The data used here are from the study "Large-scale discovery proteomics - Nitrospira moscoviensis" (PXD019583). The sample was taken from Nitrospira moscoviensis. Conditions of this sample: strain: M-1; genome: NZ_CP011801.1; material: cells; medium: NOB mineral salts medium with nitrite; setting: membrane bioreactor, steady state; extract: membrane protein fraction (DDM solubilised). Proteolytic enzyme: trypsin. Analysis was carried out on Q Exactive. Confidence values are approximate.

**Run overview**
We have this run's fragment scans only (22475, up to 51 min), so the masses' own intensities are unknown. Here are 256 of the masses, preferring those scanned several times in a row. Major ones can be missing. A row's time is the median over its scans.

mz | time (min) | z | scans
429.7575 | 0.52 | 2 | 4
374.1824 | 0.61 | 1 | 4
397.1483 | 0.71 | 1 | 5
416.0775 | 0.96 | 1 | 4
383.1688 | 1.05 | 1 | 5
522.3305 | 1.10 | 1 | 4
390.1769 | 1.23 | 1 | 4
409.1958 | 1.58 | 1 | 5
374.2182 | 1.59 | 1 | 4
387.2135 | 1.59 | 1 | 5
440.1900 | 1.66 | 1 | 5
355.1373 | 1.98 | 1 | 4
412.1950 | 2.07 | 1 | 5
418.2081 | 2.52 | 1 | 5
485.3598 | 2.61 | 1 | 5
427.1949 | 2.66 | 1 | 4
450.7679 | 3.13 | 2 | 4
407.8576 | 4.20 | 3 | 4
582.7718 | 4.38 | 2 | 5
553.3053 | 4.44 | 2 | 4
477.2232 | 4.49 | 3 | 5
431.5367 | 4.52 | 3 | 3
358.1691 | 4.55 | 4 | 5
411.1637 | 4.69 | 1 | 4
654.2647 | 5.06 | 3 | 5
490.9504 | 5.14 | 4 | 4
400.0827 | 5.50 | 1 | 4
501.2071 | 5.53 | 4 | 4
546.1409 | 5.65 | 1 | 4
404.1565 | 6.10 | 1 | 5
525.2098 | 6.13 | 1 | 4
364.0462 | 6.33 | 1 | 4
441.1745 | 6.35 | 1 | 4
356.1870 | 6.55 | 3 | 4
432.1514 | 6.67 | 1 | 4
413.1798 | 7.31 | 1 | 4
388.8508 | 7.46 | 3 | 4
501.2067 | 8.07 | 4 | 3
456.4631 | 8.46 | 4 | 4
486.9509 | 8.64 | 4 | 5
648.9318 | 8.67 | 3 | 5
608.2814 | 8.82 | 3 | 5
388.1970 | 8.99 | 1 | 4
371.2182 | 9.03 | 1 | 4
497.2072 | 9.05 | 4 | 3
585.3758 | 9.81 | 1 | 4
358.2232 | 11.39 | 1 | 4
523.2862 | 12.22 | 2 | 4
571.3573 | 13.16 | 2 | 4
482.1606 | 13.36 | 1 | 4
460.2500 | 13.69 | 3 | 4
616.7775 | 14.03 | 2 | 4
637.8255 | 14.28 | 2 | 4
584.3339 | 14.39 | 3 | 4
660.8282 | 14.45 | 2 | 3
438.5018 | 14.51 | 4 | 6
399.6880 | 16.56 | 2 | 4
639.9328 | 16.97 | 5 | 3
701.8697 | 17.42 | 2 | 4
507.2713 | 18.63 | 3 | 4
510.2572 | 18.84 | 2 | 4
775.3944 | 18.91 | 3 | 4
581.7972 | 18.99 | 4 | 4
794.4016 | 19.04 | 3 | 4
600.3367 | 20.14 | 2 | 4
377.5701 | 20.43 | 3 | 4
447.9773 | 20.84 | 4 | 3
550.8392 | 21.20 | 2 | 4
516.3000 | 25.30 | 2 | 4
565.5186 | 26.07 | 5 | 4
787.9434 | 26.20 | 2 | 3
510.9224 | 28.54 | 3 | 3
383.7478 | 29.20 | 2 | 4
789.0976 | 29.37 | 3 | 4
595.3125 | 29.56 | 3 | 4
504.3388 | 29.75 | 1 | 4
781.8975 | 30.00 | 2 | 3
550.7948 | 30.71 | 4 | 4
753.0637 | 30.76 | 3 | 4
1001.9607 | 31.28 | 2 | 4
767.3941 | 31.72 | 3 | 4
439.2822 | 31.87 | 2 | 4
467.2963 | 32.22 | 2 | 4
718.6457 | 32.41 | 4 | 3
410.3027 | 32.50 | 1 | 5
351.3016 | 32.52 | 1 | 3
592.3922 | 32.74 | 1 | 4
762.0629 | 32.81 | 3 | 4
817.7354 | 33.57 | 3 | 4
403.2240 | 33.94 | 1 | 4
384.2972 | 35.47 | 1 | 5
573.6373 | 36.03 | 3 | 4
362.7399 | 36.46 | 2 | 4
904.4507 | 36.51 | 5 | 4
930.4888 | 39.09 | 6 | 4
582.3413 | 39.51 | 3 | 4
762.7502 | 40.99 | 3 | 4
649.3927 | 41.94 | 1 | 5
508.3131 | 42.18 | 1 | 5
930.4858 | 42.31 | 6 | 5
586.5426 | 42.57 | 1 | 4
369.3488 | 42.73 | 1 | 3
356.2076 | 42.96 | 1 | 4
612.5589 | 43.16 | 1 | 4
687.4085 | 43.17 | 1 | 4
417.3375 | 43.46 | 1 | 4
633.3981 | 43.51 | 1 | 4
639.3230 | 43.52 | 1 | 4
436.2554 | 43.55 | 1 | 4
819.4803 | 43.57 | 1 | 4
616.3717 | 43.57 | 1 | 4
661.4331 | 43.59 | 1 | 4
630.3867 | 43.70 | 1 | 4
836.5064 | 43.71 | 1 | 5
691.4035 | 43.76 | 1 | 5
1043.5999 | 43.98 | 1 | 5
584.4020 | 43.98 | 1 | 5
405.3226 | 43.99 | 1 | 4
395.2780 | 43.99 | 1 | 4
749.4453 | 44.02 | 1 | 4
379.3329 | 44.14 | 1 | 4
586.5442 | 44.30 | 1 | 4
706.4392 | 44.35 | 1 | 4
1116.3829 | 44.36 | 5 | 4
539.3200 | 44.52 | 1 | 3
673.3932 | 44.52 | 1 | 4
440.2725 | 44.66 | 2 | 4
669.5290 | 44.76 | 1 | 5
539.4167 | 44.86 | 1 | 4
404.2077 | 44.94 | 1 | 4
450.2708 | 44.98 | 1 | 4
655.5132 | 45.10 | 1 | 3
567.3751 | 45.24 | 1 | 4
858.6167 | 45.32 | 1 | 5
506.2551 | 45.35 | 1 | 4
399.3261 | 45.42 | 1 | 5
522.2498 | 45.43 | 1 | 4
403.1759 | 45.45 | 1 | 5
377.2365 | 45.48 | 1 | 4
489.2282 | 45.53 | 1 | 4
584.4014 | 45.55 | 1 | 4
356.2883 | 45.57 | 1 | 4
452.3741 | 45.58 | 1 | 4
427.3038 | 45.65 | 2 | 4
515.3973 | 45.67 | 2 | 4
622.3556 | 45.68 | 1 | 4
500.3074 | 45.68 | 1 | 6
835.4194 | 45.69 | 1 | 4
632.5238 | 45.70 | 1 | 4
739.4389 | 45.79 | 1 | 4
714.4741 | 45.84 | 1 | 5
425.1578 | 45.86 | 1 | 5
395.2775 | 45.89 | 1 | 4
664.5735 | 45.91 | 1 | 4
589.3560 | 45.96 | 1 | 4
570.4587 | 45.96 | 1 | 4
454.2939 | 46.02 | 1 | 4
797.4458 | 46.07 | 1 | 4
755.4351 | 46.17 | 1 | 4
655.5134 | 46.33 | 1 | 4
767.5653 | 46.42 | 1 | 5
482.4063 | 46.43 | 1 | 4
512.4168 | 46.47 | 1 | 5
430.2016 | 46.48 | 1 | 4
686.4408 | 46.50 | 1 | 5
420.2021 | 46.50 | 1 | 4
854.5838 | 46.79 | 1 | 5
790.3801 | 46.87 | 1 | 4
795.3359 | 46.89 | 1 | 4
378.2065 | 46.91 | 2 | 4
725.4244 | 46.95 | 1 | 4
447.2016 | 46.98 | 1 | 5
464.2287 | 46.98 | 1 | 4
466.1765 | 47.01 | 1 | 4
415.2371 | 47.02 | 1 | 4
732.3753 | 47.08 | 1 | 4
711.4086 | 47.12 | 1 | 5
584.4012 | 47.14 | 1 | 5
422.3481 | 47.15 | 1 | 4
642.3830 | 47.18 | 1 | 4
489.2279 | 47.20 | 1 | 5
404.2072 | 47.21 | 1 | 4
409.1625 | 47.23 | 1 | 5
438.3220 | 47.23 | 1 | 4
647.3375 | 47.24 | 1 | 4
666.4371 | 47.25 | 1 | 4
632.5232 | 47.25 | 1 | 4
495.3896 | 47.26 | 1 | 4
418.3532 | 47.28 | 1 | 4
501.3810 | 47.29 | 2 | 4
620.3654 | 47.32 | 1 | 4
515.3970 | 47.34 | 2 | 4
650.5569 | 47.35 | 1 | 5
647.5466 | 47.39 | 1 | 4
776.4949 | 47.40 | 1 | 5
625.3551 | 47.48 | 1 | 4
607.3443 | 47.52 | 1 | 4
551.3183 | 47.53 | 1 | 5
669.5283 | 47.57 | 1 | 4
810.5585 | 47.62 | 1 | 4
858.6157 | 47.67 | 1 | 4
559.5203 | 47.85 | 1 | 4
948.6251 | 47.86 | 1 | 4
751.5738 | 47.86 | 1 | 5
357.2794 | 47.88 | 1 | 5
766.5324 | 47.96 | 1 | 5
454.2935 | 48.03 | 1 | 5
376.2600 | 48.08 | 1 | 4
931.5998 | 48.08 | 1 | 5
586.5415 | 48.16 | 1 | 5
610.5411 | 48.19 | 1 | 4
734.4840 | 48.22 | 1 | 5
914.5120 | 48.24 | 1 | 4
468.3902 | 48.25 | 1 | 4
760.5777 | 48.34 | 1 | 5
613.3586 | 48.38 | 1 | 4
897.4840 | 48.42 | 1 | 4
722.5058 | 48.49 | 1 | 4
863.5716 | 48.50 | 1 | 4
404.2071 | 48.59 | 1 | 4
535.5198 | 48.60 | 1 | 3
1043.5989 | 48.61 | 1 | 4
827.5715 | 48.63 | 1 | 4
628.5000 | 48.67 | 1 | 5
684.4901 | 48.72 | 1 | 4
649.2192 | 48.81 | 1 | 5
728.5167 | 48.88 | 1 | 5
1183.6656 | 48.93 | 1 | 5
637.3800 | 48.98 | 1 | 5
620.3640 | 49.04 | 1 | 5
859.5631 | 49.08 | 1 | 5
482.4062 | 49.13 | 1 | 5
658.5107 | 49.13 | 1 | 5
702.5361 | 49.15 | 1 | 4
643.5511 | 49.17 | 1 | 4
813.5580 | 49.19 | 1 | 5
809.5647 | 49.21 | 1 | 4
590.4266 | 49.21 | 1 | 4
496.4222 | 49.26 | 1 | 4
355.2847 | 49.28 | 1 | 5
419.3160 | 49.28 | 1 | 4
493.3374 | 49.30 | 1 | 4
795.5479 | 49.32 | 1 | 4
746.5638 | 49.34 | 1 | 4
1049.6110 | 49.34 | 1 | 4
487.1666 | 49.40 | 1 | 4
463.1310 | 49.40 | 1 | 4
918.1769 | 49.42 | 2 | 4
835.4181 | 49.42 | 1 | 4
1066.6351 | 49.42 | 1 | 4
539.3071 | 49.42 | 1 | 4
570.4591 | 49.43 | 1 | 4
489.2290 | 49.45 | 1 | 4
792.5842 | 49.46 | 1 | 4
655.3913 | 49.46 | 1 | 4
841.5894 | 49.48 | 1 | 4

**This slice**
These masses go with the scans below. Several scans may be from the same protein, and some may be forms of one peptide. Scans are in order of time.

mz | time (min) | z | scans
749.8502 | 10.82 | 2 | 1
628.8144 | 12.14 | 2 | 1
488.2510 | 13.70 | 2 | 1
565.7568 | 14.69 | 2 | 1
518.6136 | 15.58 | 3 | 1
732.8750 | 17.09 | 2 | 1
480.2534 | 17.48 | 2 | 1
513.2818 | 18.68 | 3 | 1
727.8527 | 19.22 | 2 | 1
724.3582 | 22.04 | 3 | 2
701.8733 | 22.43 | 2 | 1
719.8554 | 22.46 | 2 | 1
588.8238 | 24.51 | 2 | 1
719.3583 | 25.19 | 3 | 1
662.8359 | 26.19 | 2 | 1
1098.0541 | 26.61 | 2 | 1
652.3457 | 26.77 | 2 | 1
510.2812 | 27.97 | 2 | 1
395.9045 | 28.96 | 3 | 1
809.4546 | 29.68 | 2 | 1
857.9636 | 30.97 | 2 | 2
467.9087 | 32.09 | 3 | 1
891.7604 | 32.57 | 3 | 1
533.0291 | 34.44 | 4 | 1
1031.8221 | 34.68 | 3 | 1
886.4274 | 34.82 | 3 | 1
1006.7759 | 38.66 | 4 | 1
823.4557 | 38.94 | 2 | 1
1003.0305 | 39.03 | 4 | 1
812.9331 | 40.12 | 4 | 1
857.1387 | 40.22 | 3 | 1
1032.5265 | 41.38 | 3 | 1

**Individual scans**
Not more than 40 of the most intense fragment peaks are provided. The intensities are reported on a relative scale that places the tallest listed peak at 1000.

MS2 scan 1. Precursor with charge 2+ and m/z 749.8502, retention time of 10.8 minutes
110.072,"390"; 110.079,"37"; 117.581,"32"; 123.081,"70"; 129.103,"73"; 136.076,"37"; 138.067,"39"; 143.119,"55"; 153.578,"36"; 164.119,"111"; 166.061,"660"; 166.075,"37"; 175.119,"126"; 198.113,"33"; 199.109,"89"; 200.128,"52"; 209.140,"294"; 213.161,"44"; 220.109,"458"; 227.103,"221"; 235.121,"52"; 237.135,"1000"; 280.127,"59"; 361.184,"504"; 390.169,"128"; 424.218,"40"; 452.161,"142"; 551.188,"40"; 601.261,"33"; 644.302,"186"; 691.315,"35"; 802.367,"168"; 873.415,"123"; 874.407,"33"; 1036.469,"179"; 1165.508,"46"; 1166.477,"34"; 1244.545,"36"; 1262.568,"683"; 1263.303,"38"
Possible identities:
1. VHPEYAGTPADGER - 99%
Fragment ions: 110.072 [imm H], 136.076 [imm Y], 175.119 [y1+], 199.109 [TP internal], 209.140 [a2+], 227.103 [PE internal], 235.121 [HP internal], 237.135 [b2+], 361.184 [y3+], 390.169 [PEY internal], 644.302 [y6+], 691.315 [y13-H2O++], 802.367 [y8+], 873.415 [y9+], 1036.469 [y10+], 1165.508 [y11+], 1244.545 [y12-H2O+], 1262.568 [y12+]

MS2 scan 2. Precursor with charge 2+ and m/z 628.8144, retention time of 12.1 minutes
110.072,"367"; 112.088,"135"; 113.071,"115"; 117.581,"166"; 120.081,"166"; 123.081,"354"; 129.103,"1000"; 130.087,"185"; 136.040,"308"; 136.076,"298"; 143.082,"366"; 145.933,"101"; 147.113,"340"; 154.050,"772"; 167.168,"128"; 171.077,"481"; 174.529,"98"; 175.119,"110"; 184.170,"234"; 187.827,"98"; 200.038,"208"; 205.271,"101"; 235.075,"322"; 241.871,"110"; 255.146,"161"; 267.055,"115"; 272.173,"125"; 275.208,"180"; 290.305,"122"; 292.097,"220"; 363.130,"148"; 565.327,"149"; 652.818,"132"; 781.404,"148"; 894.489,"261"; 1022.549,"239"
Possible identities:
1. SM(+15.99)GALEETFKK - 99%
Fragment ions: 120.081 [imm F], 129.103 [y1-H2O+], 130.087 [y1-NH3+], 147.113 [y1+], 171.077 [b2-CH4SO+], 235.075 [b2+], 275.208 [y2+], 292.097 [b3+], 363.130 [b4+], 781.404 [y6+], 894.489 [y7+], 1022.549 [y9+]

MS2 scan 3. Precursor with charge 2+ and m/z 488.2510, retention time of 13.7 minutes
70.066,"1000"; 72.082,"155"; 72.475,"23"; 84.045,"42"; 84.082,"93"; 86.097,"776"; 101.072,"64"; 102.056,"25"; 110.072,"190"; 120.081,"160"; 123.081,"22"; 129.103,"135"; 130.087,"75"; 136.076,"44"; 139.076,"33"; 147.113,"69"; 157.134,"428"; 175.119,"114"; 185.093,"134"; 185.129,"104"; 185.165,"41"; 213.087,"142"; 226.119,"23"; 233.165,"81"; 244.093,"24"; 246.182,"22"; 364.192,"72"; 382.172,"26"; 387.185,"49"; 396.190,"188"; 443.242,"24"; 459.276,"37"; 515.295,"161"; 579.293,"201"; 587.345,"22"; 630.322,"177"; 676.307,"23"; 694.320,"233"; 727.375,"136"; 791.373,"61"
Possible identities:
1. ALPDGSM(+15.99)IR - 99%
Fragment ions: 70.066 [imm P], 86.097 [imm L/I], 157.134 [a2+], 175.119 [y1+], 185.093 [PD-CO internal], 185.129 [b2+], 213.087 [PD internal], 364.192 [y7-CH4SO++], 387.185 [y7-H2O++], 396.190 [y7++], 515.295 [y5-CH4SO+], 579.293 [y5+], 630.322 [y6-CH4SO+], 676.307 [y6-H2O+], 694.320 [y6+], 727.375 [y7-CH4SO+], 791.373 [y7+]

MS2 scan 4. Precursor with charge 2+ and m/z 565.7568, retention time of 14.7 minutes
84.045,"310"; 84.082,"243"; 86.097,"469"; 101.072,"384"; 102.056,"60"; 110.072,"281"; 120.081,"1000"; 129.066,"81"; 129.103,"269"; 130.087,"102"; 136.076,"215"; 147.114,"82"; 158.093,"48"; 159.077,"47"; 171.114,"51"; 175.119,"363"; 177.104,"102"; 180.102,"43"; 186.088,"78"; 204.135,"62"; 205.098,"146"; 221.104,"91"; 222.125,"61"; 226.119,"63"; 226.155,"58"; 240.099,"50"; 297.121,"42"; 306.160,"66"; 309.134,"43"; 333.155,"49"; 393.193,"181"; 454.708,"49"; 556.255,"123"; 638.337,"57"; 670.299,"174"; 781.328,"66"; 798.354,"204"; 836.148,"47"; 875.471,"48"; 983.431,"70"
Possible identities:
1. FGQQNYSMR - 99%
Fragment ions: 84.045 [imm Q-NH3], 101.072 [imm Q], 120.081 [imm F], 136.076 [imm Y], 158.093 [y1-NH3+], 175.119 [y1+], 177.104 [a2+], 186.088 [GQ internal], 205.098 [b2+], 306.160 [y2+], 333.155 [b3+], 393.193 [y3+], 454.708 [y7-H2O++], 556.255 [y4+], 670.299 [y5+], 781.328 [y6-NH3+], 798.354 [y6+], 983.431 [y8+]

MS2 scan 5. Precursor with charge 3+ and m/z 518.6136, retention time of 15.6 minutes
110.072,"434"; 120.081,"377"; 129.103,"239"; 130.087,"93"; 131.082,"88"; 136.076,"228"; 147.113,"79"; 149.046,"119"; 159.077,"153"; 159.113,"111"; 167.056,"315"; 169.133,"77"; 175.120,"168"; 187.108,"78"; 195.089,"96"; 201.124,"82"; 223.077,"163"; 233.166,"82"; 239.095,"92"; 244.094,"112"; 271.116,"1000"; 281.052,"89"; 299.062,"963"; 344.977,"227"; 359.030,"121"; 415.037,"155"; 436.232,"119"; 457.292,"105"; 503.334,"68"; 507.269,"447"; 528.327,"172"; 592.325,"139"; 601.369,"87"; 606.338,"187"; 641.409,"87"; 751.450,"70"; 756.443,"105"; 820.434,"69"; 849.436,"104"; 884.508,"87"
Possible identities:
1. HGLQAVQDLAAM(+15.99)RK - 99%
Fragment ions: 110.072 [imm H], 129.103 [y1-H2O+], 130.087 [y1-NH3+], 147.113 [y1+], 195.089 [b2+], 436.232 [b4+], 457.292 [y4-CH4SO+], 507.269 [b5+], 528.327 [y5-CH4SO+], 592.325 [y5+], 606.338 [b6+], 641.409 [y6-CH4SO+], 756.443 [y7-CH4SO+], 820.434 [y7+], 849.436 [b8+]

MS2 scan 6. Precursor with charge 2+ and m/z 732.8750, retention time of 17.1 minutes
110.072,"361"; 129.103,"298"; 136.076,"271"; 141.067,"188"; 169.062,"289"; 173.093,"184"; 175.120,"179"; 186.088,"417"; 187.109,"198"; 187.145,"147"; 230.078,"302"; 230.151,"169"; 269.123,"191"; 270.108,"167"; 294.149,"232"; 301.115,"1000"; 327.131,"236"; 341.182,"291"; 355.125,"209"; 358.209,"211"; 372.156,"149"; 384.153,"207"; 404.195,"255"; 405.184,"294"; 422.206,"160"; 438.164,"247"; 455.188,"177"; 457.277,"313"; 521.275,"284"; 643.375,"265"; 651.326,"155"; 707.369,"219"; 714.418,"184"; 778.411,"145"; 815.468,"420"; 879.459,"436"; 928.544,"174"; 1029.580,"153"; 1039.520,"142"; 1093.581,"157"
Possible identities:
1. ANDATITASVVQM(+15.99)K - 99%
Fragment ions: 129.103 [y1-H2O+], 169.062 [b2-NH3+], 173.093 [AT internal], 186.088 [b2+], 187.109 [SV internal], 230.078 [ND internal], 230.151 [y2-CH4SO+], 294.149 [y2+], 301.115 [b3+], 355.125 [b4-NH3+], 358.209 [y3-CH4SO+], 372.156 [b4+], 404.195 [y3-H2O+], 405.184 [y3-NH3+], 422.206 [y3+], 455.188 [b5-H2O+], 457.277 [y4-CH4SO+], 521.275 [y4+], 643.375 [y6-CH4SO+], 707.369 [y6+], 714.418 [y7-CH4SO+], 778.411 [y7+], 879.459 [y8+], 928.544 [y9-CH4SO+], 1093.581 [y10+]

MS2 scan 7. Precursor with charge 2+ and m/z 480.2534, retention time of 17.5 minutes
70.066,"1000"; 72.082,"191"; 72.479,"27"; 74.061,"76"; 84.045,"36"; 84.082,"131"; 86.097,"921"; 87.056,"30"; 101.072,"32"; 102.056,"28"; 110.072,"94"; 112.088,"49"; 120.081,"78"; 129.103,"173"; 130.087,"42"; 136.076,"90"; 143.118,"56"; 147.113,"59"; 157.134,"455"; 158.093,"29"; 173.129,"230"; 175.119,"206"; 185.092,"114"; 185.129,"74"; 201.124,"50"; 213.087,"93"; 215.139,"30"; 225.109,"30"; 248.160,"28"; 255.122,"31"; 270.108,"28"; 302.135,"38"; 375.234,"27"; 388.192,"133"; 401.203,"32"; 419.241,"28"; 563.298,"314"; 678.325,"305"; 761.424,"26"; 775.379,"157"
Relative to scan 3, this peptide measures about 16.00 Da lighter. Shared peaks include that scan's b2+ and y1+. Moved by the same mass, divided by the ion's charge: that scan's y5+ to 563.298, y6+ to 678.325, y7+ to 775.379, y7++ to 388.192.
Possible identities:
1. ALPDGSMIR - 99%
Fragment ions: 70.066 [imm P], 86.097 [imm L/I], 112.088 [imm R-NH3], 157.134 [a2+], 158.093 [y1-NH3+], 175.119 [y1+], 185.092 [PD-CO internal], 185.129 [b2+], 213.087 [PD internal], 270.108 [PDG internal], 388.192 [y7++], 419.241 [y3+], 563.298 [y5+], 678.325 [y6+], 775.379 [y7+]

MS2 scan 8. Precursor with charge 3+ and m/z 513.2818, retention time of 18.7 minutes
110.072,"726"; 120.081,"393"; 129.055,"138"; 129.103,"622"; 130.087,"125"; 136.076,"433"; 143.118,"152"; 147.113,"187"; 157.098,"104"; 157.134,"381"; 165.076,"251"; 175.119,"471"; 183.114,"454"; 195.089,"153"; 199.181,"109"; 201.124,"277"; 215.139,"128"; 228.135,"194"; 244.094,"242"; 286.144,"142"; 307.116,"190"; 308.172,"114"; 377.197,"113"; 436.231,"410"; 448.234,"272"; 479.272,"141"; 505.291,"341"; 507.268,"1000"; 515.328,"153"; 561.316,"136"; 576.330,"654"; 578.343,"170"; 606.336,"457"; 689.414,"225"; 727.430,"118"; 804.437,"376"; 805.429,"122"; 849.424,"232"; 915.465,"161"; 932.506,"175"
Compared with scan 5, the neutral mass is about 16.00 Da lighter. The peaks in common include scan 5's b2+, b4+, b5+, b6+, b8+ and y1+. Moved by the same mass: scan 5's y5+ to 576.330, y7+ to 804.437.
Possible identities:
1. HGLQAVQDLAAMRK - 99%
Fragment ions: 110.072 [imm H], 129.103 [y1-H2O+], 130.087 [y1-NH3+], 147.113 [y1+], 195.089 [b2+], 228.135 [VQ internal], 244.094 [QD internal], 308.172 [b3+], 436.231 [b4+], 479.272 [a5+], 505.291 [y4+], 507.268 [b5+], 576.330 [y5+], 578.343 [a6+], 606.336 [b6+], 689.414 [y6+], 804.437 [y7+], 849.424 [b8+], 915.465 [y8-NH3+], 932.506 [y8+]

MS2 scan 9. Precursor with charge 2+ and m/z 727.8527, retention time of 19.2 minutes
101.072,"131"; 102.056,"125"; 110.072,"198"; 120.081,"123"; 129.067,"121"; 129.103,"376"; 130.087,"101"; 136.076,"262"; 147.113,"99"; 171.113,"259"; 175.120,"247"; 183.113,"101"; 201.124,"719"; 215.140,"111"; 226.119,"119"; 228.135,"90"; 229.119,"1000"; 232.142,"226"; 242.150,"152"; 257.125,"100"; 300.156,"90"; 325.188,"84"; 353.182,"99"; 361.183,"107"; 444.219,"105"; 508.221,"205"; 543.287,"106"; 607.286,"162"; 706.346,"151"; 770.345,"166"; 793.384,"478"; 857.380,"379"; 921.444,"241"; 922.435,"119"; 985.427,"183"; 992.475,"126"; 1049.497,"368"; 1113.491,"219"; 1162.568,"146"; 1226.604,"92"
Possible identities:
1. VELGAQSYVM(+15.99)EGR - 99%
Fragment ions: 101.072 [imm Q], 102.056 [imm E], 129.067 [GA internal], 136.076 [imm Y], 171.113 [LG internal], 175.120 [y1+], 201.124 [a2+], 229.119 [b2+], 232.142 [y2+], 242.150 [LGA internal], 257.125 [GAQ internal], 300.156 [ELG internal], 361.183 [y3+], 444.219 [y4-CH4SO+], 508.221 [y4+], 543.287 [y5-CH4SO+], 607.286 [y5+], 770.345 [y6+], 793.384 [y7-CH4SO+], 857.380 [y7+], 921.444 [y8-CH4SO+], 985.427 [y8+], 992.475 [y9-CH4SO+], 1049.497 [y10-CH4SO+], 1113.491 [y10+], 1226.604 [y11+]

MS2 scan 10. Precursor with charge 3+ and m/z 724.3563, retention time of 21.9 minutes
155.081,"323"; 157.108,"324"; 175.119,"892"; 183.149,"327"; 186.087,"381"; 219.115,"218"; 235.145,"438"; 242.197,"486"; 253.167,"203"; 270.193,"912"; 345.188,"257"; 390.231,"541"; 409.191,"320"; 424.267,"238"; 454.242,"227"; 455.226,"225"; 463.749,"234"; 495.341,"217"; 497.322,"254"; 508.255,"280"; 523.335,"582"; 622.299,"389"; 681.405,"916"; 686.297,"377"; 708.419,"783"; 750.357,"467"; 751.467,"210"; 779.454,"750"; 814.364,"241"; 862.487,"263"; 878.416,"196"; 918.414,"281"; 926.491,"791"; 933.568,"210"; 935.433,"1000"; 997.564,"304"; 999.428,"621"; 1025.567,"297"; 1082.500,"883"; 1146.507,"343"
Possible identities:
1. RIPGVGQAM(+15.99)VFGQQNYSM(+15.99)R - 99%
Fragment ions: 155.081 [PG internal], 157.108 [y1-H2O+], 175.119 [y1+], 186.087 [GQ internal], 242.197 [a2+], 253.167 [b2-NH3+], 270.193 [b2+], 345.188 [y3-CH4SO+], 390.231 [b8++], 409.191 [y3+], 424.267 [b4+], 463.749 [b9++], 495.341 [a5+], 508.255 [y4-CH4SO+], 523.335 [b5+], 622.299 [y5-CH4SO+], 686.297 [y5+], 708.419 [b7+], 750.357 [y6-CH4SO+], 779.454 [b8+], 814.364 [y6+], 862.487 [b9-CH4SO+], 878.416 [y7-CH4SO+], 926.491 [b9+], 935.433 [y8-CH4SO+], 997.564 [a10+], 999.428 [y8+], 1025.567 [b10+], 1082.500 [y9-CH4SO+], 1146.507 [y9+]

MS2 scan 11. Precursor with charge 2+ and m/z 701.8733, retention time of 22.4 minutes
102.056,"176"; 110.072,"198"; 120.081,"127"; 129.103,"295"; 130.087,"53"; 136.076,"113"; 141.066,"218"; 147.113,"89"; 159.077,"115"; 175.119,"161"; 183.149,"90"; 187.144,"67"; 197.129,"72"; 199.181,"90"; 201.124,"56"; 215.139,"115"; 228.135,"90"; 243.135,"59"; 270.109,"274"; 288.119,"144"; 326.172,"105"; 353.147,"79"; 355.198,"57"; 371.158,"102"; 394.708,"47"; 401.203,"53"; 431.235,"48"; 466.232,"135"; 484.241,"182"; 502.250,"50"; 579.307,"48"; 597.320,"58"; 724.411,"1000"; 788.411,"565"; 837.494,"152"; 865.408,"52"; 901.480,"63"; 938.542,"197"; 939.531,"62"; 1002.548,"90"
Possible identities:
1. GTELTIPIM(+15.99)AQGR - 99%
Fragment ions: 102.056 [imm E], 141.066 [b2-H2O+], 159.077 [b2+], 175.119 [y1+], 270.109 [b3-H2O+], 288.119 [b3+], 394.708 [y7++], 401.203 [b4+], 431.235 [y4+], 484.241 [b5-H2O+], 502.250 [b5+], 597.320 [b6-H2O+], 724.411 [y7-CH4SO+], 788.411 [y7+], 837.494 [y8-CH4SO+], 901.480 [y8+], 938.542 [y9-CH4SO+], 1002.548 [y9+]

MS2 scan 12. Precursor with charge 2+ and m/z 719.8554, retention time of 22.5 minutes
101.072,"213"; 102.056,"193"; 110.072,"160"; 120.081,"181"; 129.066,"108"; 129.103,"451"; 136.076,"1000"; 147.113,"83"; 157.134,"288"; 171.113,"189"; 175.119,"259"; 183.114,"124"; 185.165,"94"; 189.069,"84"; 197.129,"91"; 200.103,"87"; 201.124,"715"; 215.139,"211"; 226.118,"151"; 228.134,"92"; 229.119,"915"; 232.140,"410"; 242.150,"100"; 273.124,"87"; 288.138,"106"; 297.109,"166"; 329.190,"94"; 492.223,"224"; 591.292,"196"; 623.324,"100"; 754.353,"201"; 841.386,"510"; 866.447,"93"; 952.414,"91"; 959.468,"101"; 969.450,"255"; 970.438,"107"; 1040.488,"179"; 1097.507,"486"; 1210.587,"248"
Relative to scan 9, this peptide measures about 15.99 Da lighter. The peaks in common include that scan's b2+, y1+ and y2+. Shifted by that mass: scan 9's y4+ to 492.223, y5+ to 591.292, y6+ to 754.353, y7+ to 841.386, y8+ to 969.450.
Possible identities:
1. VELGAQSYVMEGR - 99%
Fragment ions: 101.072 [imm Q], 102.056 [imm E], 129.066 [GA internal], 136.076 [imm Y], 171.113 [LG internal], 175.119 [y1+], 200.103 [AQ internal], 201.124 [a2+], 229.119 [b2+], 232.140 [y2+], 242.150 [LGA internal], 492.223 [y4+], 591.292 [y5+], 754.353 [y6+], 841.386 [y7+], 952.414 [y8-NH3+], 969.450 [y8+], 1040.488 [y9+], 1097.507 [y10+], 1210.587 [y11+]

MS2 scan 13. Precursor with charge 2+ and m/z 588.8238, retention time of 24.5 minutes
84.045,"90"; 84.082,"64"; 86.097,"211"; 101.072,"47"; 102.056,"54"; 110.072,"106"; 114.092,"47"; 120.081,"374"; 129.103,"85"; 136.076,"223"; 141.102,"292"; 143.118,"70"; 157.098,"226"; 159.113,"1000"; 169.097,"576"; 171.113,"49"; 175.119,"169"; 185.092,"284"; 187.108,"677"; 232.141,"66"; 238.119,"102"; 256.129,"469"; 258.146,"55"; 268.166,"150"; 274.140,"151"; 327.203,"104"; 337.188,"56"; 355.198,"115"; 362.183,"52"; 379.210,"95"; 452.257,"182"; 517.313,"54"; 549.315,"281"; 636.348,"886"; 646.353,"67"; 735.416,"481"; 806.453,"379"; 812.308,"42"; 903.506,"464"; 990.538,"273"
Possible identities:
1. SVSPAVSGLFGR - 99%
Fragment ions: 86.097 [imm L/I], 120.081 [imm F], 143.118 [AV-CO internal], 157.098 [SP-CO internal], 159.113 [a2+], 169.097 [b2-H2O+], 171.113 [AV internal], 175.119 [y1+], 185.092 [SP internal], 187.108 [b2+], 232.141 [y2+], 256.129 [b3-H2O+], 258.146 [AVS internal], 268.166 [PAV internal], 274.140 [b3+], 355.198 [VSPA internal], 362.183 [y3-NH3+], 379.210 [y3+], 452.257 [y9++], 549.315 [y5+], 636.348 [y6+], 735.416 [y7+], 806.453 [y8+], 903.506 [y9+], 990.538 [y10+]

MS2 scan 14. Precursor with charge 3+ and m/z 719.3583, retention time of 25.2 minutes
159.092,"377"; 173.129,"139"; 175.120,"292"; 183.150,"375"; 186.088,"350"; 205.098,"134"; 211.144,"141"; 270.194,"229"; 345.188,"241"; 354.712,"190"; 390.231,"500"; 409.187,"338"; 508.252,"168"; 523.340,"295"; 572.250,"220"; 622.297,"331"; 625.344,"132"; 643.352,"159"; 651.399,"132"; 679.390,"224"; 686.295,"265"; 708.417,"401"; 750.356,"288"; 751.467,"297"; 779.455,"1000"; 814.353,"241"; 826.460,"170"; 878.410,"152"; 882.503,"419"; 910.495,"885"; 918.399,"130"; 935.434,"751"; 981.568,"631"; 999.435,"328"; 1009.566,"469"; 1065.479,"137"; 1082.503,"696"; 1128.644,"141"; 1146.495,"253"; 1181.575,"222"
Possible identities:
1. RIPGVGQAMVFGQQNYSM(+15.99)R via the M+1 peak - 99%
Fragment ions: 175.120 [y1+], 183.150 [IP-CO internal], 186.088 [GQ internal], 205.098 [y3++], 211.144 [IP internal], 270.194 [b2+], 345.188 [y3-CH4SO+], 354.712 [b7++], 390.231 [b8++], 409.187 [y3+], 508.252 [y4-CH4SO+], 523.340 [b5+], 572.250 [y4+], 622.297 [y5-CH4SO+], 686.295 [y5+], 708.417 [b7+], 750.356 [y6-CH4SO+], 779.455 [b8+], 814.353 [y6+], 878.410 [y7-CH4SO+], 882.503 [a9+], 910.495 [b9+], 935.434 [y8-CH4SO+], 981.568 [a10+], 999.435 [y8+], 1009.566 [b10+], 1082.503 [y9-CH4SO+], 1146.495 [y9+], 1181.575 [y10-CH4SO+]

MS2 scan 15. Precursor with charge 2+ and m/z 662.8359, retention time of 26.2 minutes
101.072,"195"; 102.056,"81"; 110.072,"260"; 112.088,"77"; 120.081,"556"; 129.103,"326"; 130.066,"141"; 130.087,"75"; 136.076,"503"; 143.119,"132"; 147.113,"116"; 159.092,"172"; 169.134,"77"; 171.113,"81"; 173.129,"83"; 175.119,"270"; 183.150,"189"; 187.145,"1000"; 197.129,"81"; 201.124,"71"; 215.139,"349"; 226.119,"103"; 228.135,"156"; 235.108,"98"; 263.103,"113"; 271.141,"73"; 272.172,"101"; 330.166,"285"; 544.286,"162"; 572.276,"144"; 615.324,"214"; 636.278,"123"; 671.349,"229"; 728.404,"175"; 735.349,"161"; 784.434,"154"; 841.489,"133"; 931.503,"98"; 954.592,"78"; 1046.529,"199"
Possible identities:
1. TLDFLVQEM(+15.99)GR - 99%
Fragment ions: 101.072 [imm Q], 102.056 [imm E], 112.088 [imm R-NH3], 120.081 [imm F], 175.119 [y1+], 187.145 [a2+], 197.129 [b2-H2O+], 215.139 [b2+], 330.166 [b3+], 572.276 [y5-CH4SO+], 636.278 [y5+], 671.349 [y6-CH4SO+], 735.349 [y6+], 784.434 [y7-CH4SO+], 931.503 [y8-CH4SO+], 1046.529 [y9-CH4SO+]

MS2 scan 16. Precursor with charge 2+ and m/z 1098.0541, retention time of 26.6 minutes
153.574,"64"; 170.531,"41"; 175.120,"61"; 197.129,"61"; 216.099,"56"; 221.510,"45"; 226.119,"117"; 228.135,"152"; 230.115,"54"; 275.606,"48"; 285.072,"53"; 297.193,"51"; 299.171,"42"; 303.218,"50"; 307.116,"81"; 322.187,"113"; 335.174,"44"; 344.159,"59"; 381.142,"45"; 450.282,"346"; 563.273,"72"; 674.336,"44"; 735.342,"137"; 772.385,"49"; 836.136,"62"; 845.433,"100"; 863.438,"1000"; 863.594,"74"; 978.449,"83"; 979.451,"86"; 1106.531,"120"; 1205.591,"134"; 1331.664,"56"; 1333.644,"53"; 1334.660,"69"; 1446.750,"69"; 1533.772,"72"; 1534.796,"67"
Possible identities:
1. GIGATGGFSLQVQDPSGGDFRK via the M+1 peak - 99%
Fragment ions: 216.099 [TGG internal], 228.135 [b3+], 230.115 [GAT internal], 299.171 [b4+], 303.218 [y2+], 450.282 [y3+], 845.433 [y8-H2O+], 863.438 [y8+], 978.449 [y9+], 979.451 [y9+ iso1], 1106.531 [y10+], 1205.591 [y11+], 1331.664 [b14+], 1333.644 [y12+], 1446.750 [y13+], 1533.772 [y14+]

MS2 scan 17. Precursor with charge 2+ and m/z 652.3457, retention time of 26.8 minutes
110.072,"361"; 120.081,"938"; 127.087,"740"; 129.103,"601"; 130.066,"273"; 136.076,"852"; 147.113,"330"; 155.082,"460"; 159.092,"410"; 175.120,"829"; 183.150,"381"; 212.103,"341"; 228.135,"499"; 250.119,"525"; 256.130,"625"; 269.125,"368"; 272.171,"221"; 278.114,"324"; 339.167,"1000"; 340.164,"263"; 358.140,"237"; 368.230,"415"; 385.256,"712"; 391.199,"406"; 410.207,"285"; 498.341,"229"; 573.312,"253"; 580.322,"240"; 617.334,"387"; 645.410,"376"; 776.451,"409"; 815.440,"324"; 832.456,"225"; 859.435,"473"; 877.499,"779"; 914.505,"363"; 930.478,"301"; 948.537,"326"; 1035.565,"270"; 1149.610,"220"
Possible identities:
1. GPNSATMFIPLR - 99%
Fragment ions: 120.081 [imm F], 127.087 [a2+], 155.082 [b2+], 175.120 [y1+], 212.103 [PN internal], 269.125 [b3+], 368.230 [y3-NH3+], 385.256 [y3+], 498.341 [y4+], 645.410 [y5+], 776.451 [y6+], 877.499 [y7+], 948.537 [y8+], 1035.565 [y9+], 1149.610 [y10+]
Another precursor seems to contribute: NYLVELGVGANR, charge 2, m/z 652.85; its peaks: 278.114 [b2+], 391.199 [b3+], 573.312 [y6+], 815.440 [y8+], 914.505 [y9+]

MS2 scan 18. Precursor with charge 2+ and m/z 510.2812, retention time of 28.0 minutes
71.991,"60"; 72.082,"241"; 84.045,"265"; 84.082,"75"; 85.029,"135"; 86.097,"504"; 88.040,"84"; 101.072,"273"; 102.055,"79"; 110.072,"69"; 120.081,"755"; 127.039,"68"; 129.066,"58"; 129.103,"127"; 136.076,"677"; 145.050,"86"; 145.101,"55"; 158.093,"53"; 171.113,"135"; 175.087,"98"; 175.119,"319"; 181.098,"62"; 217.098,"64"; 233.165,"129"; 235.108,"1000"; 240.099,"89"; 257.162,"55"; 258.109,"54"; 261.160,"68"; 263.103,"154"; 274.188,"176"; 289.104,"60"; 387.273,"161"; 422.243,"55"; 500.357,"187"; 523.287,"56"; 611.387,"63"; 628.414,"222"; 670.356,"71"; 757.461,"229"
Possible identities:
1. DFEQLIVR - 99%
Fragment ions: 72.082 [imm V], 84.045 [imm E-H2O], 86.097 [imm L/I], 88.040 [a1+], 101.072 [imm Q], 102.055 [imm E], 120.081 [imm F], 158.093 [y1-NH3+], 175.119 [y1+], 235.108 [a2+], 240.099 [EQ-H2O internal], 257.162 [y2-NH3+], 258.109 [EQ internal], 263.103 [b2+], 274.188 [y2+], 387.273 [y3+], 500.357 [y4+], 611.387 [y5-NH3+], 628.414 [y5+], 757.461 [y6+]

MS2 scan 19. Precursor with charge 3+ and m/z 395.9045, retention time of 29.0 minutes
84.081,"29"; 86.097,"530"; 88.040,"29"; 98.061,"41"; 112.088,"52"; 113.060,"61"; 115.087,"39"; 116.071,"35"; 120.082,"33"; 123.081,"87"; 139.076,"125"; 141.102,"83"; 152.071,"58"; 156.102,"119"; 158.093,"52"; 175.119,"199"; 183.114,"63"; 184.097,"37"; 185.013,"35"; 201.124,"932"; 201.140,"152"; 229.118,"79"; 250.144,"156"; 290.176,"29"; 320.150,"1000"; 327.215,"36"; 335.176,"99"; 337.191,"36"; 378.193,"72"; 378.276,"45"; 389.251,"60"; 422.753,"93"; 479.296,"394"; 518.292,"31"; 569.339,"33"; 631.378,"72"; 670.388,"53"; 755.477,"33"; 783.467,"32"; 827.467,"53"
Possible identities:
1. DILGRLETLR - 99%
Fragment ions: 86.097 [imm L/I], 88.040 [a1+], 112.088 [imm R-NH3], 158.093 [y1-NH3+], 175.119 [y1+], 201.124 [a2+], 229.118 [b2+], 327.215 [LGR internal], 389.251 [y3+], 422.753 [y7++], 479.296 [y8++], 518.292 [y4+], 631.378 [y5+], 827.467 [y7-NH3+]

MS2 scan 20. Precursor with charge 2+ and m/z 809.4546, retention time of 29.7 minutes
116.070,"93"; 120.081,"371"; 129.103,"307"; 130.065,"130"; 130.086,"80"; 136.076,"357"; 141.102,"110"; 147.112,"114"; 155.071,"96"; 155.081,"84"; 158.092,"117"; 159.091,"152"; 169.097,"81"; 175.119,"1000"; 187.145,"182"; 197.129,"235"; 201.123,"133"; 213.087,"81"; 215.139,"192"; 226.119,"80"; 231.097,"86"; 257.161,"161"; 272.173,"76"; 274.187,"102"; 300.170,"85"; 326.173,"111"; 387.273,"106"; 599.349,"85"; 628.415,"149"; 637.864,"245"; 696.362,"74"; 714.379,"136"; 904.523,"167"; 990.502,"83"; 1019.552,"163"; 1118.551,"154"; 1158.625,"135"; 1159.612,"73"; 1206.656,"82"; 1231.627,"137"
Relative to scan 18, the neutral mass is about 598.35 Da heavier. The peaks in common include that scan's y1+, y2+, y3+ and y5+.
Possible identities:
1. LTEVRDFEQLIVR - 99%
Fragment ions: 120.081 [imm F], 158.092 [y1-NH3+], 175.119 [y1+], 187.145 [a2+], 197.129 [b2-H2O+], 213.087 [TE-H2O internal], 215.139 [b2+], 231.097 [TE internal], 257.161 [y2-NH3+], 274.187 [y2+], 326.173 [b3-H2O+], 387.273 [y3+], 599.349 [b5+], 628.415 [y5+], 637.864 [y10++], 696.362 [b6-H2O+], 714.379 [b6+], 904.523 [y7+], 990.502 [b8+], 1019.552 [y8+], 1118.551 [b9+], 1158.625 [y9-NH3+], 1231.627 [b10+]

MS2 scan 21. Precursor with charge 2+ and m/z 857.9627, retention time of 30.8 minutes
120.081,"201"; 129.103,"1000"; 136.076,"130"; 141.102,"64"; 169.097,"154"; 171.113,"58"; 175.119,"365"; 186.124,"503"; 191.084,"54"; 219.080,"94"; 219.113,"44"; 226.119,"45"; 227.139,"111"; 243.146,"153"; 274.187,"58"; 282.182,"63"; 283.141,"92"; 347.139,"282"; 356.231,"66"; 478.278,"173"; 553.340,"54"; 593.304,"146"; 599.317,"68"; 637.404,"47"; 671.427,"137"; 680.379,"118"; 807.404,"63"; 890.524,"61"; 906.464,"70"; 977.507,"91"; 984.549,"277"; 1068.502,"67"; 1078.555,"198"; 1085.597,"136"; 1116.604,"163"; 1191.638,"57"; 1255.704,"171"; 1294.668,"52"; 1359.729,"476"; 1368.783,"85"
Possible identities:
1. M(+15.99)AQLGLTPTDIANVVR - 99%
Fragment ions: 175.119 [y1+], 191.084 [a2+], 219.080 [b2+], 274.187 [y2+], 283.141 [b3-CH4SO+], 347.139 [b3+], 356.231 [y3-NH3+], 671.427 [y6+], 984.549 [y9+], 1085.597 [y10+], 1255.704 [y12+], 1368.783 [y13+]

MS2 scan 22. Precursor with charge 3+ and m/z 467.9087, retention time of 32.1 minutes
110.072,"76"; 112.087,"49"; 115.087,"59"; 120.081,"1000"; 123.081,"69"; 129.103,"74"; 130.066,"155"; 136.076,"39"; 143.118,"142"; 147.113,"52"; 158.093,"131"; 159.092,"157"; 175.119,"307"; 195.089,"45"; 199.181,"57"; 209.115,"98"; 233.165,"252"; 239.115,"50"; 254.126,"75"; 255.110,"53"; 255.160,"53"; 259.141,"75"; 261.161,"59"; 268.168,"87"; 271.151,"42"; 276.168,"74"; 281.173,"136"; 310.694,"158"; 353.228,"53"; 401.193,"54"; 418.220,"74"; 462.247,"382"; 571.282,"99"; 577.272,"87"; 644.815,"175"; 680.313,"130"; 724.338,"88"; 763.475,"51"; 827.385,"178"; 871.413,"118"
Possible identities:
1. LFNRFFDWTR - 99%
Fragment ions: 112.087 [imm R-NH3], 120.081 [imm F], 158.093 [y1-NH3+], 159.092 [imm W], 175.119 [y1+], 233.165 [a2+], 259.141 [y2-NH3+], 261.161 [b2+], 271.151 [NR internal], 276.168 [y2+], 418.220 [FNR internal], 462.247 [y3+], 571.282 [y8++], 577.272 [y4+], 644.815 [y9++], 724.338 [y5+], 871.413 [y6+]

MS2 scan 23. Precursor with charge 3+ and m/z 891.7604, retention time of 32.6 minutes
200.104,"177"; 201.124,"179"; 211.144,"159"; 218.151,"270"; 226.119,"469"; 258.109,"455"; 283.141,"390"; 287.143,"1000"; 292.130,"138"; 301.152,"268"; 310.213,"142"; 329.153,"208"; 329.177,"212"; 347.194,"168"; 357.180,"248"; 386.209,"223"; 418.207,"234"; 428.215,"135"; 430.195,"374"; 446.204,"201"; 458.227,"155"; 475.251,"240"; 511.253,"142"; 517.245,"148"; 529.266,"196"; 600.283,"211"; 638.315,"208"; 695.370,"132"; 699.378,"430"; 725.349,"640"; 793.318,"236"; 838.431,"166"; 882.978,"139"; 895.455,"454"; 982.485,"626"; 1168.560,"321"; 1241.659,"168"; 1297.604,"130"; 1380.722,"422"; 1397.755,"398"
Possible identities:
1. TAQEVLAPQGYAM(+15.99)EWSGISYQEAK - 99%
Fragment ions: 200.104 [AQ internal], 201.124 [y2-NH3+], 218.151 [y2+], 226.119 [PQ internal], 258.109 [QE internal], 283.141 [b3-H2O+], 292.130 [YQ internal], 301.152 [b3+], 347.194 [y3+], 357.180 [QEV internal], 428.215 [AQEV internal], 430.195 [b4+], 446.204 [PQGY internal], 458.227 [y4-NH3+], 475.251 [y4+], 511.253 [b5-H2O+], 517.245 [PQGYA internal], 529.266 [b5+], 638.315 [y5+], 695.370 [b7-H2O+], 725.349 [y6+], 838.431 [y7+], 895.455 [y8+], 982.485 [y9+], 1168.560 [y10+], 1297.604 [y11+]

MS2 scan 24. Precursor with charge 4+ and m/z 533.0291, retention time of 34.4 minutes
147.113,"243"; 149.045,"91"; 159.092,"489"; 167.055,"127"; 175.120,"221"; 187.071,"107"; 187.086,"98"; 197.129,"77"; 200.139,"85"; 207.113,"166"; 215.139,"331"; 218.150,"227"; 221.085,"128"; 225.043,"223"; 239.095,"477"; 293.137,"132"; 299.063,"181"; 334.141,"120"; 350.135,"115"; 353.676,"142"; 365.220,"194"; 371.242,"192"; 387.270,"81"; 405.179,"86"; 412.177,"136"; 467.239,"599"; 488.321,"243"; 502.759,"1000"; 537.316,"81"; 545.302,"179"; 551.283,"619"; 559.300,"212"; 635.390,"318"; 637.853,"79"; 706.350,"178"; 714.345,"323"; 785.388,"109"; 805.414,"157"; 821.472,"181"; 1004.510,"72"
Possible identities:
1. RPWEHVQALVGAAYGEFAK - 99%
Fragment ions: 147.113 [y1+], 159.092 [imm W], 187.071 [GE internal], 200.139 [y2-H2O+], 218.150 [y2+], 334.141 [GEF internal], 350.135 [YGE internal], 353.676 [b5++], 365.220 [y3+], 405.179 [GEFA internal], 467.239 [b7++], 502.759 [b8++], 551.283 [y5+], 559.300 [b9++], 706.350 [b5+], 714.345 [y6+], 785.388 [y7+], 805.414 [b6+], 1004.510 [b8+]

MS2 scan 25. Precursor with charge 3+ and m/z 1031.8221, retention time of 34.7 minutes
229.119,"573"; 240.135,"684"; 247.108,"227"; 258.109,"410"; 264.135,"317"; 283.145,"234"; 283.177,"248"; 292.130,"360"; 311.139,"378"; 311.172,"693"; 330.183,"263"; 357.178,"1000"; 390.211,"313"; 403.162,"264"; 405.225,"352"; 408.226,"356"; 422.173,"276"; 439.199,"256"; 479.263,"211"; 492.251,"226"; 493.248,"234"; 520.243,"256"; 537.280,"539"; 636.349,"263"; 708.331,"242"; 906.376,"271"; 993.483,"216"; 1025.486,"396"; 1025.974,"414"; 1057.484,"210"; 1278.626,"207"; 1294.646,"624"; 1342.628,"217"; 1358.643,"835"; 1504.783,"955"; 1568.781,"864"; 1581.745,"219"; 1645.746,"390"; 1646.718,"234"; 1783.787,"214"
Possible identities:
1. VEQYFLSIPAVHSTDAM(+15.99)SGM(+15.99)NFVFNTR - 90%
Fragment ions: 229.119 [b2+], 357.178 [b3+], 390.211 [y3+], 405.225 [PAVH internal], 439.199 [QYF internal], 520.243 [b4+], 537.280 [y4+], 636.349 [y5+], 1025.486 [b19++], 1057.484 [y19++], 1342.628 [y12-CH4SO+]

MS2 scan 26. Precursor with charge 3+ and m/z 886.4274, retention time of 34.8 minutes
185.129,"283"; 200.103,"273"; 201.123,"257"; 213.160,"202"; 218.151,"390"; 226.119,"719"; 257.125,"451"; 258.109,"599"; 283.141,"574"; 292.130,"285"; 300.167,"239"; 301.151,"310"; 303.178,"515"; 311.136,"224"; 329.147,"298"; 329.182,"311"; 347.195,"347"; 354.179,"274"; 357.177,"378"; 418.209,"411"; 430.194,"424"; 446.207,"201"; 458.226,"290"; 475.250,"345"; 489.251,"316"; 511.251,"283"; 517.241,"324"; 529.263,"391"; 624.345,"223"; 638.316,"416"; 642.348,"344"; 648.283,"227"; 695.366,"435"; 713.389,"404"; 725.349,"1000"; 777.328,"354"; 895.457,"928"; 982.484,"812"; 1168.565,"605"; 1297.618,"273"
Compared with scan 23, this peptide measures about 16.00 Da lighter. Shared peaks include that scan's y3+, y4+, y5+, y6+, y8+, y9+, y10+ and y11+.
Possible identities:
1. TAQEVLAPQGYAMEWSGISYQEAK - 99%
Fragment ions: 185.129 [LA internal], 200.103 [AQ internal], 201.123 [y2-NH3+], 213.160 [VL internal], 218.151 [y2+], 226.119 [PQ internal], 258.109 [QE internal], 283.141 [b3-H2O+], 292.130 [YQ internal], 301.151 [b3+], 311.136 [AQE-H2O internal], 329.147 [AQE internal], 329.182 [y3-H2O+], 347.195 [y3+], 354.179 [APQG internal], 357.177 [QEV internal], 430.194 [b4+], 446.207 [PQGY internal], 458.226 [y4-NH3+], 475.250 [y4+], 511.251 [b5-H2O+], 517.241 [PQGYA internal], 529.263 [b5+], 638.316 [y5+], 642.348 [b6+], 648.283 [PQGYAM internal], 713.389 [b7+], 725.349 [y6+], 895.457 [y8+], 982.484 [y9+], 1168.565 [y10+], 1297.618 [y11+]

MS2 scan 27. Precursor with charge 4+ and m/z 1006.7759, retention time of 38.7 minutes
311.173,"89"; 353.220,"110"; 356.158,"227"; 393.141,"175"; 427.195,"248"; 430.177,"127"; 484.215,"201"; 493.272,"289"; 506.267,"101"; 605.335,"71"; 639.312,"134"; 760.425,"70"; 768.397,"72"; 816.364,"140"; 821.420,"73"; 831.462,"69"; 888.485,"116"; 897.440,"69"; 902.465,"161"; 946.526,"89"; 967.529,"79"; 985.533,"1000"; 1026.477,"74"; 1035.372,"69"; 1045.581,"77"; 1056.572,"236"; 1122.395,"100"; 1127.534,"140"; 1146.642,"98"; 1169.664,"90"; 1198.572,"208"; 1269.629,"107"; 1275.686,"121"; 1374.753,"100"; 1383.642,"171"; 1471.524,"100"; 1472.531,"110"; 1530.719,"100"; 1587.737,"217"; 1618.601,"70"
Possible identities:
1. VELGAQSYVM(+15.99)EGRWN(+0.98)GKPNVFLITFLAPGANALDTVK via the M+1 peak - 45%
2. VELGAQSYVM(+15.99)EGRWNGKPN(+0.98)VFLITFLAPGANALDTVK via the M+1 peak - 10%
Fragment ions, taking the likeliest candidate: 311.173 [PNV internal], 493.272 [y10++], 760.425 [y7+], 831.462 [y8+], 888.485 [y9+], 967.529 [y10-H2O+], 985.533 [y10+], 1056.572 [y11+], 1169.664 [y12+]

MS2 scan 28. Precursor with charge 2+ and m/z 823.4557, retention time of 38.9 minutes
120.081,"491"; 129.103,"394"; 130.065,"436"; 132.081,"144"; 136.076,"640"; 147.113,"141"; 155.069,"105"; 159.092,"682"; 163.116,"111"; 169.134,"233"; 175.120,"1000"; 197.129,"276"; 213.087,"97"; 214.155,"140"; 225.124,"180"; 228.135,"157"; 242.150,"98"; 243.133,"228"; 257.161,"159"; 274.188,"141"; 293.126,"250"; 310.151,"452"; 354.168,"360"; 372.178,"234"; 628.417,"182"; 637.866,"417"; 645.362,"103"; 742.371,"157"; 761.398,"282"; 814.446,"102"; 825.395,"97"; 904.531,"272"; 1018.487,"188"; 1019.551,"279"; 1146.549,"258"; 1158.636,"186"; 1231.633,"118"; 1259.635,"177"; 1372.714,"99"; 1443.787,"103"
Against scan 20, the neutral mass is about 28.00 Da heavier. Shared peaks include that scan's y1+, y2+, y5+, y7+, y8+ and y10++. Moved by the same mass: scan 20's b6+ to 742.371, b8+ to 1018.487, b9+ to 1146.549, b10+ to 1259.635.
Possible identities:
1. (+27.99)-LTEVRDFEQLIVR - 85%
Fragment ions: 120.081 [imm F], 175.120 [y1+], 214.155 [QL-CO internal], 225.124 [b2-H2O+], 242.150 [QL internal], 243.133 [b2+], 257.161 [y2-NH3+], 274.188 [y2+], 354.168 [b3-H2O+], 372.178 [b3+], 628.417 [y5+], 637.866 [y10++], 742.371 [b6+], 814.446 [p-H2O++], 904.531 [y7+], 1018.487 [b8+], 1019.551 [y8+], 1146.549 [b9+], 1158.636 [y9-NH3+], 1231.633 [a10+], 1259.635 [b10+], 1372.714 [b11+]

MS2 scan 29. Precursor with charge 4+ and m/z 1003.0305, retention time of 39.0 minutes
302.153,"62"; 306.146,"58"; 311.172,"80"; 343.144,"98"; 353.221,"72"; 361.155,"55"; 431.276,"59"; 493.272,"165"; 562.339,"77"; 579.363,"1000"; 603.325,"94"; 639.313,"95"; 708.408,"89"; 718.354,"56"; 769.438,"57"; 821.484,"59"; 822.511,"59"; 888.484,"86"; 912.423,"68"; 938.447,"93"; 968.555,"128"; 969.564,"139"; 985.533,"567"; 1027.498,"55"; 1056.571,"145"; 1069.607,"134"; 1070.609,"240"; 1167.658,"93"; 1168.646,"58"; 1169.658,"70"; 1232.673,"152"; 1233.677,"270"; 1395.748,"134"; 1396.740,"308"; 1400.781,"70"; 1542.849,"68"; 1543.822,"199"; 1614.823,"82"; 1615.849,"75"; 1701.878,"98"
Possible identities:
1. VELGAQSYVMEGRWN(+0.98)GKPNVFLITFLAPGANALDTVK via the M+2 peak - 40%
2. VELGAQSYVMEGRWNGKPNVFLITFLAPGANALDTVK via the M+3 peak - 10%
3. VELGAQSYVMEGRWNGKPN(+0.98)VFLITFLAPGANALDTVK via the M+2 peak - 10%
The 1 Da shift has two readings: isotope or deamidation.
Fragment ions, taking the likeliest candidate: 311.172 [PNV internal], 493.272 [y10++], 888.484 [y9+], 985.533 [y10+], 1056.571 [y11+], 1169.658 [y12+], 1400.781 [y26++], 1615.849 [b30-NH3++]

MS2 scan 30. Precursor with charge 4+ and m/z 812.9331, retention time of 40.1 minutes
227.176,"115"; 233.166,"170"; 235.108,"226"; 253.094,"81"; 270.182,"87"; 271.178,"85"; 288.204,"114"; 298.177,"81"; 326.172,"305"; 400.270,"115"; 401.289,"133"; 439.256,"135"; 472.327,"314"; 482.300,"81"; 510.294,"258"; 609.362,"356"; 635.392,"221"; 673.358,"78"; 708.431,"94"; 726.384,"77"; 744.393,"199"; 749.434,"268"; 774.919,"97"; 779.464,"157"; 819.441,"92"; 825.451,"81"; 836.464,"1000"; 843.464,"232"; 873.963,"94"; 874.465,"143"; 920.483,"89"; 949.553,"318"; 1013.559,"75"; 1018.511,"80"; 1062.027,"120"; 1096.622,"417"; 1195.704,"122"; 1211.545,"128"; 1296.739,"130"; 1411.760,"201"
Possible identities:
1. FSPDLLAVVALSSSDPTHDTVFISNYALLR - 90%
Fragment ions: 227.176 [LL internal], 235.108 [b2+], 253.094 [HD internal], 270.182 [AVV internal], 271.178 [y2-NH3+], 288.204 [y2+], 326.172 [PDL internal], 401.289 [y3+], 439.256 [PDLL internal], 472.327 [y4+], 510.294 [PDLLA internal], 609.362 [PDLLAV internal], 635.392 [y5+], 673.358 [b6+], 726.384 [b7-H2O+], 744.393 [b7+], 749.434 [y6+], 774.919 [y13++], 819.441 [y7-NH3+], 825.451 [y14++], 836.464 [y7+], 843.464 [b8+], 873.963 [y15++], 874.465 [y15++ iso1], 949.553 [y8+], 1013.559 [b10+], 1018.511 [y18++], 1062.027 [y19++], 1096.622 [y9+], 1195.704 [y10+], 1296.739 [y11+], 1411.760 [y12+]

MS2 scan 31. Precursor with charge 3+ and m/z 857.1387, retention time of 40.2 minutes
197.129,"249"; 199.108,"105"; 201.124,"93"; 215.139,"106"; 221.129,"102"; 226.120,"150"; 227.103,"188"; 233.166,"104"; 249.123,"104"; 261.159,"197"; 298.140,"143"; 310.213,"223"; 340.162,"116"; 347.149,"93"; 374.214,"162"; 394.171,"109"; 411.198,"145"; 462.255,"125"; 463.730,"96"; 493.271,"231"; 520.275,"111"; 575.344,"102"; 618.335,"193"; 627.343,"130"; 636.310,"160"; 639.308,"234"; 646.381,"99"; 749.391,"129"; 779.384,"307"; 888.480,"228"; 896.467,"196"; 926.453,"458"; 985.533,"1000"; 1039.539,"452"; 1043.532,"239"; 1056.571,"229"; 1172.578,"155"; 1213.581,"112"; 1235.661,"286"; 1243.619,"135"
Possible identities:
1. WNGKPN(-17.03)VFLITFLAPGANALDTVK - 25%
2. WN(-17.03)GKPNVFLITFLAPGANALDTVK - 10%
Positional isomers that this scan does not fully resolve.
Fragment ions, taking the likeliest candidate: 197.129 [IT-H2O internal], 201.124 [TV internal], 215.139 [IT internal], 221.129 [TF-CO internal], 226.120 [APG internal], 233.166 [FL-CO internal], 249.123 [TF internal], 261.159 [FL internal], 340.162 [PGAN internal], 411.198 [PGANA internal], 462.255 [y4+], 463.730 [b8++], 493.271 [y10++], 520.275 [b9++], 575.344 [y5+], 618.335 [b11-H2O++], 627.343 [b11++], 646.381 [y6+], 779.384 [b7+], 888.480 [y9+], 926.453 [b8+], 985.533 [y10+], 1039.539 [b9+], 1056.571 [y11+], 1235.661 [b11-H2O+]

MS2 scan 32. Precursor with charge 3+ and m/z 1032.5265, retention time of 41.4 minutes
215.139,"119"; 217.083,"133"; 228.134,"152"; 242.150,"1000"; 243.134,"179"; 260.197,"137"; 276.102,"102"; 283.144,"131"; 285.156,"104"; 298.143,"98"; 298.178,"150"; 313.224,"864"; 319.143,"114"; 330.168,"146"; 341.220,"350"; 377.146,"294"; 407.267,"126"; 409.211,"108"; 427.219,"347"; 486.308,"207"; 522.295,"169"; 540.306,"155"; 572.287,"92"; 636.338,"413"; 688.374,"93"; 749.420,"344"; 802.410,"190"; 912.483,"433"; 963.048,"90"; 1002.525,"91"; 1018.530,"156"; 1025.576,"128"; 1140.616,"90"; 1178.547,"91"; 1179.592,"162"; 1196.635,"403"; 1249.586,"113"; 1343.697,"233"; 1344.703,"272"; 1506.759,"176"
Possible identities:
1. ALGVPISEIFDTM(+15.99)QAYFGNLYINDFLK - 90%
Fragment ions: 215.139 [EI-CO internal], 217.083 [SE internal], 228.134 [NL internal], 242.150 [b3+], 243.134 [EI internal], 260.197 [y2+], 276.102 [M(+15.99)Q internal], 285.156 [GNL internal], 298.178 [PIS internal], 313.224 [a4+], 319.143 [FGN internal], 330.168 [ISE internal], 341.220 [b4+], 377.146 [NDF internal], 407.267 [y3+], 427.219 [PISE internal], 522.295 [y4+], 540.306 [PISEI internal], 636.338 [y5+], 749.420 [y6+], 912.483 [y7+], 1025.576 [y8+], 1179.592 [y10-NH3+], 1196.635 [y10+], 1343.697 [y11+], 1344.703 [y11+ iso1], 1506.759 [y12+]

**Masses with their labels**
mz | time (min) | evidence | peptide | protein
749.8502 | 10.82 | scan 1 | VHPEYAGTPADGER | Multidrug efflux system protein (A0A0K2G6J6)
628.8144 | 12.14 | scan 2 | SM(+15.99)GALEETFKK | Stress-induced protein (A0A0K2GD28)
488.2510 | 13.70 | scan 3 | ALPDGSM(+15.99)IR | Multidrug efflux system protein (A0A0K2G6J6)
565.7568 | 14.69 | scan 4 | FGQQNYSMR | Multidrug efflux system protein (A0A0K2G6J6)
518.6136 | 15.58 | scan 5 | HGLQAVQDLAAM(+15.99)RK | Stress-induced protein (A0A0K2GD28)
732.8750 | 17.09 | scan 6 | ANDATITASVVQM(+15.99)K | Stress-induced protein (A0A0K2GD28)
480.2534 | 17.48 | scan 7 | ALPDGSMIR | Multidrug efflux system protein (A0A0K2G6J6)
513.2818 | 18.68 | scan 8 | HGLQAVQDLAAMRK | Stress-induced protein (A0A0K2GD28)
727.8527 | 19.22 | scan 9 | VELGAQSYVM(+15.99)EGR | Multidrug efflux system protein (A0A0K2G6J6)
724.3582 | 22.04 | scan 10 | RIPGVGQAM(+15.99)VFGQQNYSM(+15.99)R | Multidrug efflux system protein (A0A0K2G6J6)
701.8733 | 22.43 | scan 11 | GTELTIPIM(+15.99)AQGR | Multidrug efflux system protein (A0A0K2G6J6)
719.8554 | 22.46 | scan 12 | VELGAQSYVMEGR | Multidrug efflux system protein (A0A0K2G6J6)
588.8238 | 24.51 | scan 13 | SVSPAVSGLFGR | Multidrug efflux system protein (A0A0K2G6J6)
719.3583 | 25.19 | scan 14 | RIPGVGQAMVFGQQNYSM(+15.99)R via the M+1 peak | Multidrug efflux system protein (A0A0K2G6J6)
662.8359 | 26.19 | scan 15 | TLDFLVQEM(+15.99)GR | Stress-induced protein (A0A0K2GD28)
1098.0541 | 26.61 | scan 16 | GIGATGGFSLQVQDPSGGDFRK via the M+1 peak | Multidrug efflux system protein (A0A0K2G6J6)
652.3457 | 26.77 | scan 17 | GPNSATMFIPLR | Multidrug efflux system protein (A0A0K2G6J6)
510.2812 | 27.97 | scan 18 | DFEQLIVR | Multidrug efflux system protein (A0A0K2G6J6)
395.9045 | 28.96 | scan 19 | DILGRLETLR | Stress-induced protein (A0A0K2GD28)
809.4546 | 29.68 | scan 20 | LTEVRDFEQLIVR | Multidrug efflux system protein (A0A0K2G6J6)
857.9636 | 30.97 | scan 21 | M(+15.99)AQLGLTPTDIANVVR | Multidrug efflux system protein (A0A0K2G6J6)
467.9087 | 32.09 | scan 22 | LFNRFFDWTR | Multidrug efflux system protein (A0A0K2G6J6)
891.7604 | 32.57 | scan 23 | TAQEVLAPQGYAM(+15.99)EWSGISYQEAK | Multidrug efflux system protein (A0A0K2G6J6)
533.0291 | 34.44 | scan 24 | RPWEHVQALVGAAYGEFAK | Multidrug efflux system protein (A0A0K2G6J6)
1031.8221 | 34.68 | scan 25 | VEQYFLSIPAVHSTDAM(+15.99)SGM(+15.99)NFVFNTR | Multidrug efflux system protein (A0A0K2G6J6)
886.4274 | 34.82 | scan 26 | TAQEVLAPQGYAMEWSGISYQEAK | Multidrug efflux system protein (A0A0K2G6J6)
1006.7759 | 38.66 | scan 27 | VELGAQSYVM(+15.99)EGRWN(+0.98)GKPNVFLITFLAPGANALDTVK via the M+1 peak (only a guess) | Multidrug efflux system protein (A0A0K2G6J6), if the peptide is right
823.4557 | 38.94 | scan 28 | (+27.99)-LTEVRDFEQLIVR | Multidrug efflux system protein (A0A0K2G6J6)
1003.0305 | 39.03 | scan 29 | VELGAQSYVMEGRWN(+0.98)GKPNVFLITFLAPGANALDTVK via the M+2 peak (only a guess) | Multidrug efflux system protein (A0A0K2G6J6), if the peptide is right
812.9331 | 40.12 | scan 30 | FSPDLLAVVALSSSDPTHDTVFISNYALLR | Multidrug efflux system protein (A0A0K2G6J6)
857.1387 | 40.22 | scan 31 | WNGKPN(-17.03)VFLITFLAPGANALDTVK (only a guess) | Multidrug efflux system protein (A0A0K2G6J6), if the peptide is right
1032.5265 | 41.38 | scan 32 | ALGVPISEIFDTM(+15.99)QAYFGNLYINDFLK | Multidrug efflux system protein (A0A0K2G6J6)

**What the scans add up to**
- Scans 1, 3, 4, 7, 9, 10, 11, 12, 13, 14, 16, 17, 18, 20, 21, 22, 23, 24, 25, 26, 28, 30 and 32: 18 peptides of Multidrug efflux system protein (NITMOv2_0025, A0A0K2G6J6). These scans cover residues 133-162, 169-187, 195-210, 229-263, 270-282, 513-522, 592-630, 636-654, 670-691, 734-760, 789-800, 864-887 and 1071-1084 of its 1084 residues. Scans 27, 29 and 31 may belong here too.
- Scans 2, 5, 6, 8, 15 and 19: 5 peptides of Stress-induced protein (NITMOv2_2080, A0A0K2GD28). These scans cover residues 39-49, 133-146, 155-164, 243-253 and 262-275 of its 289 residues.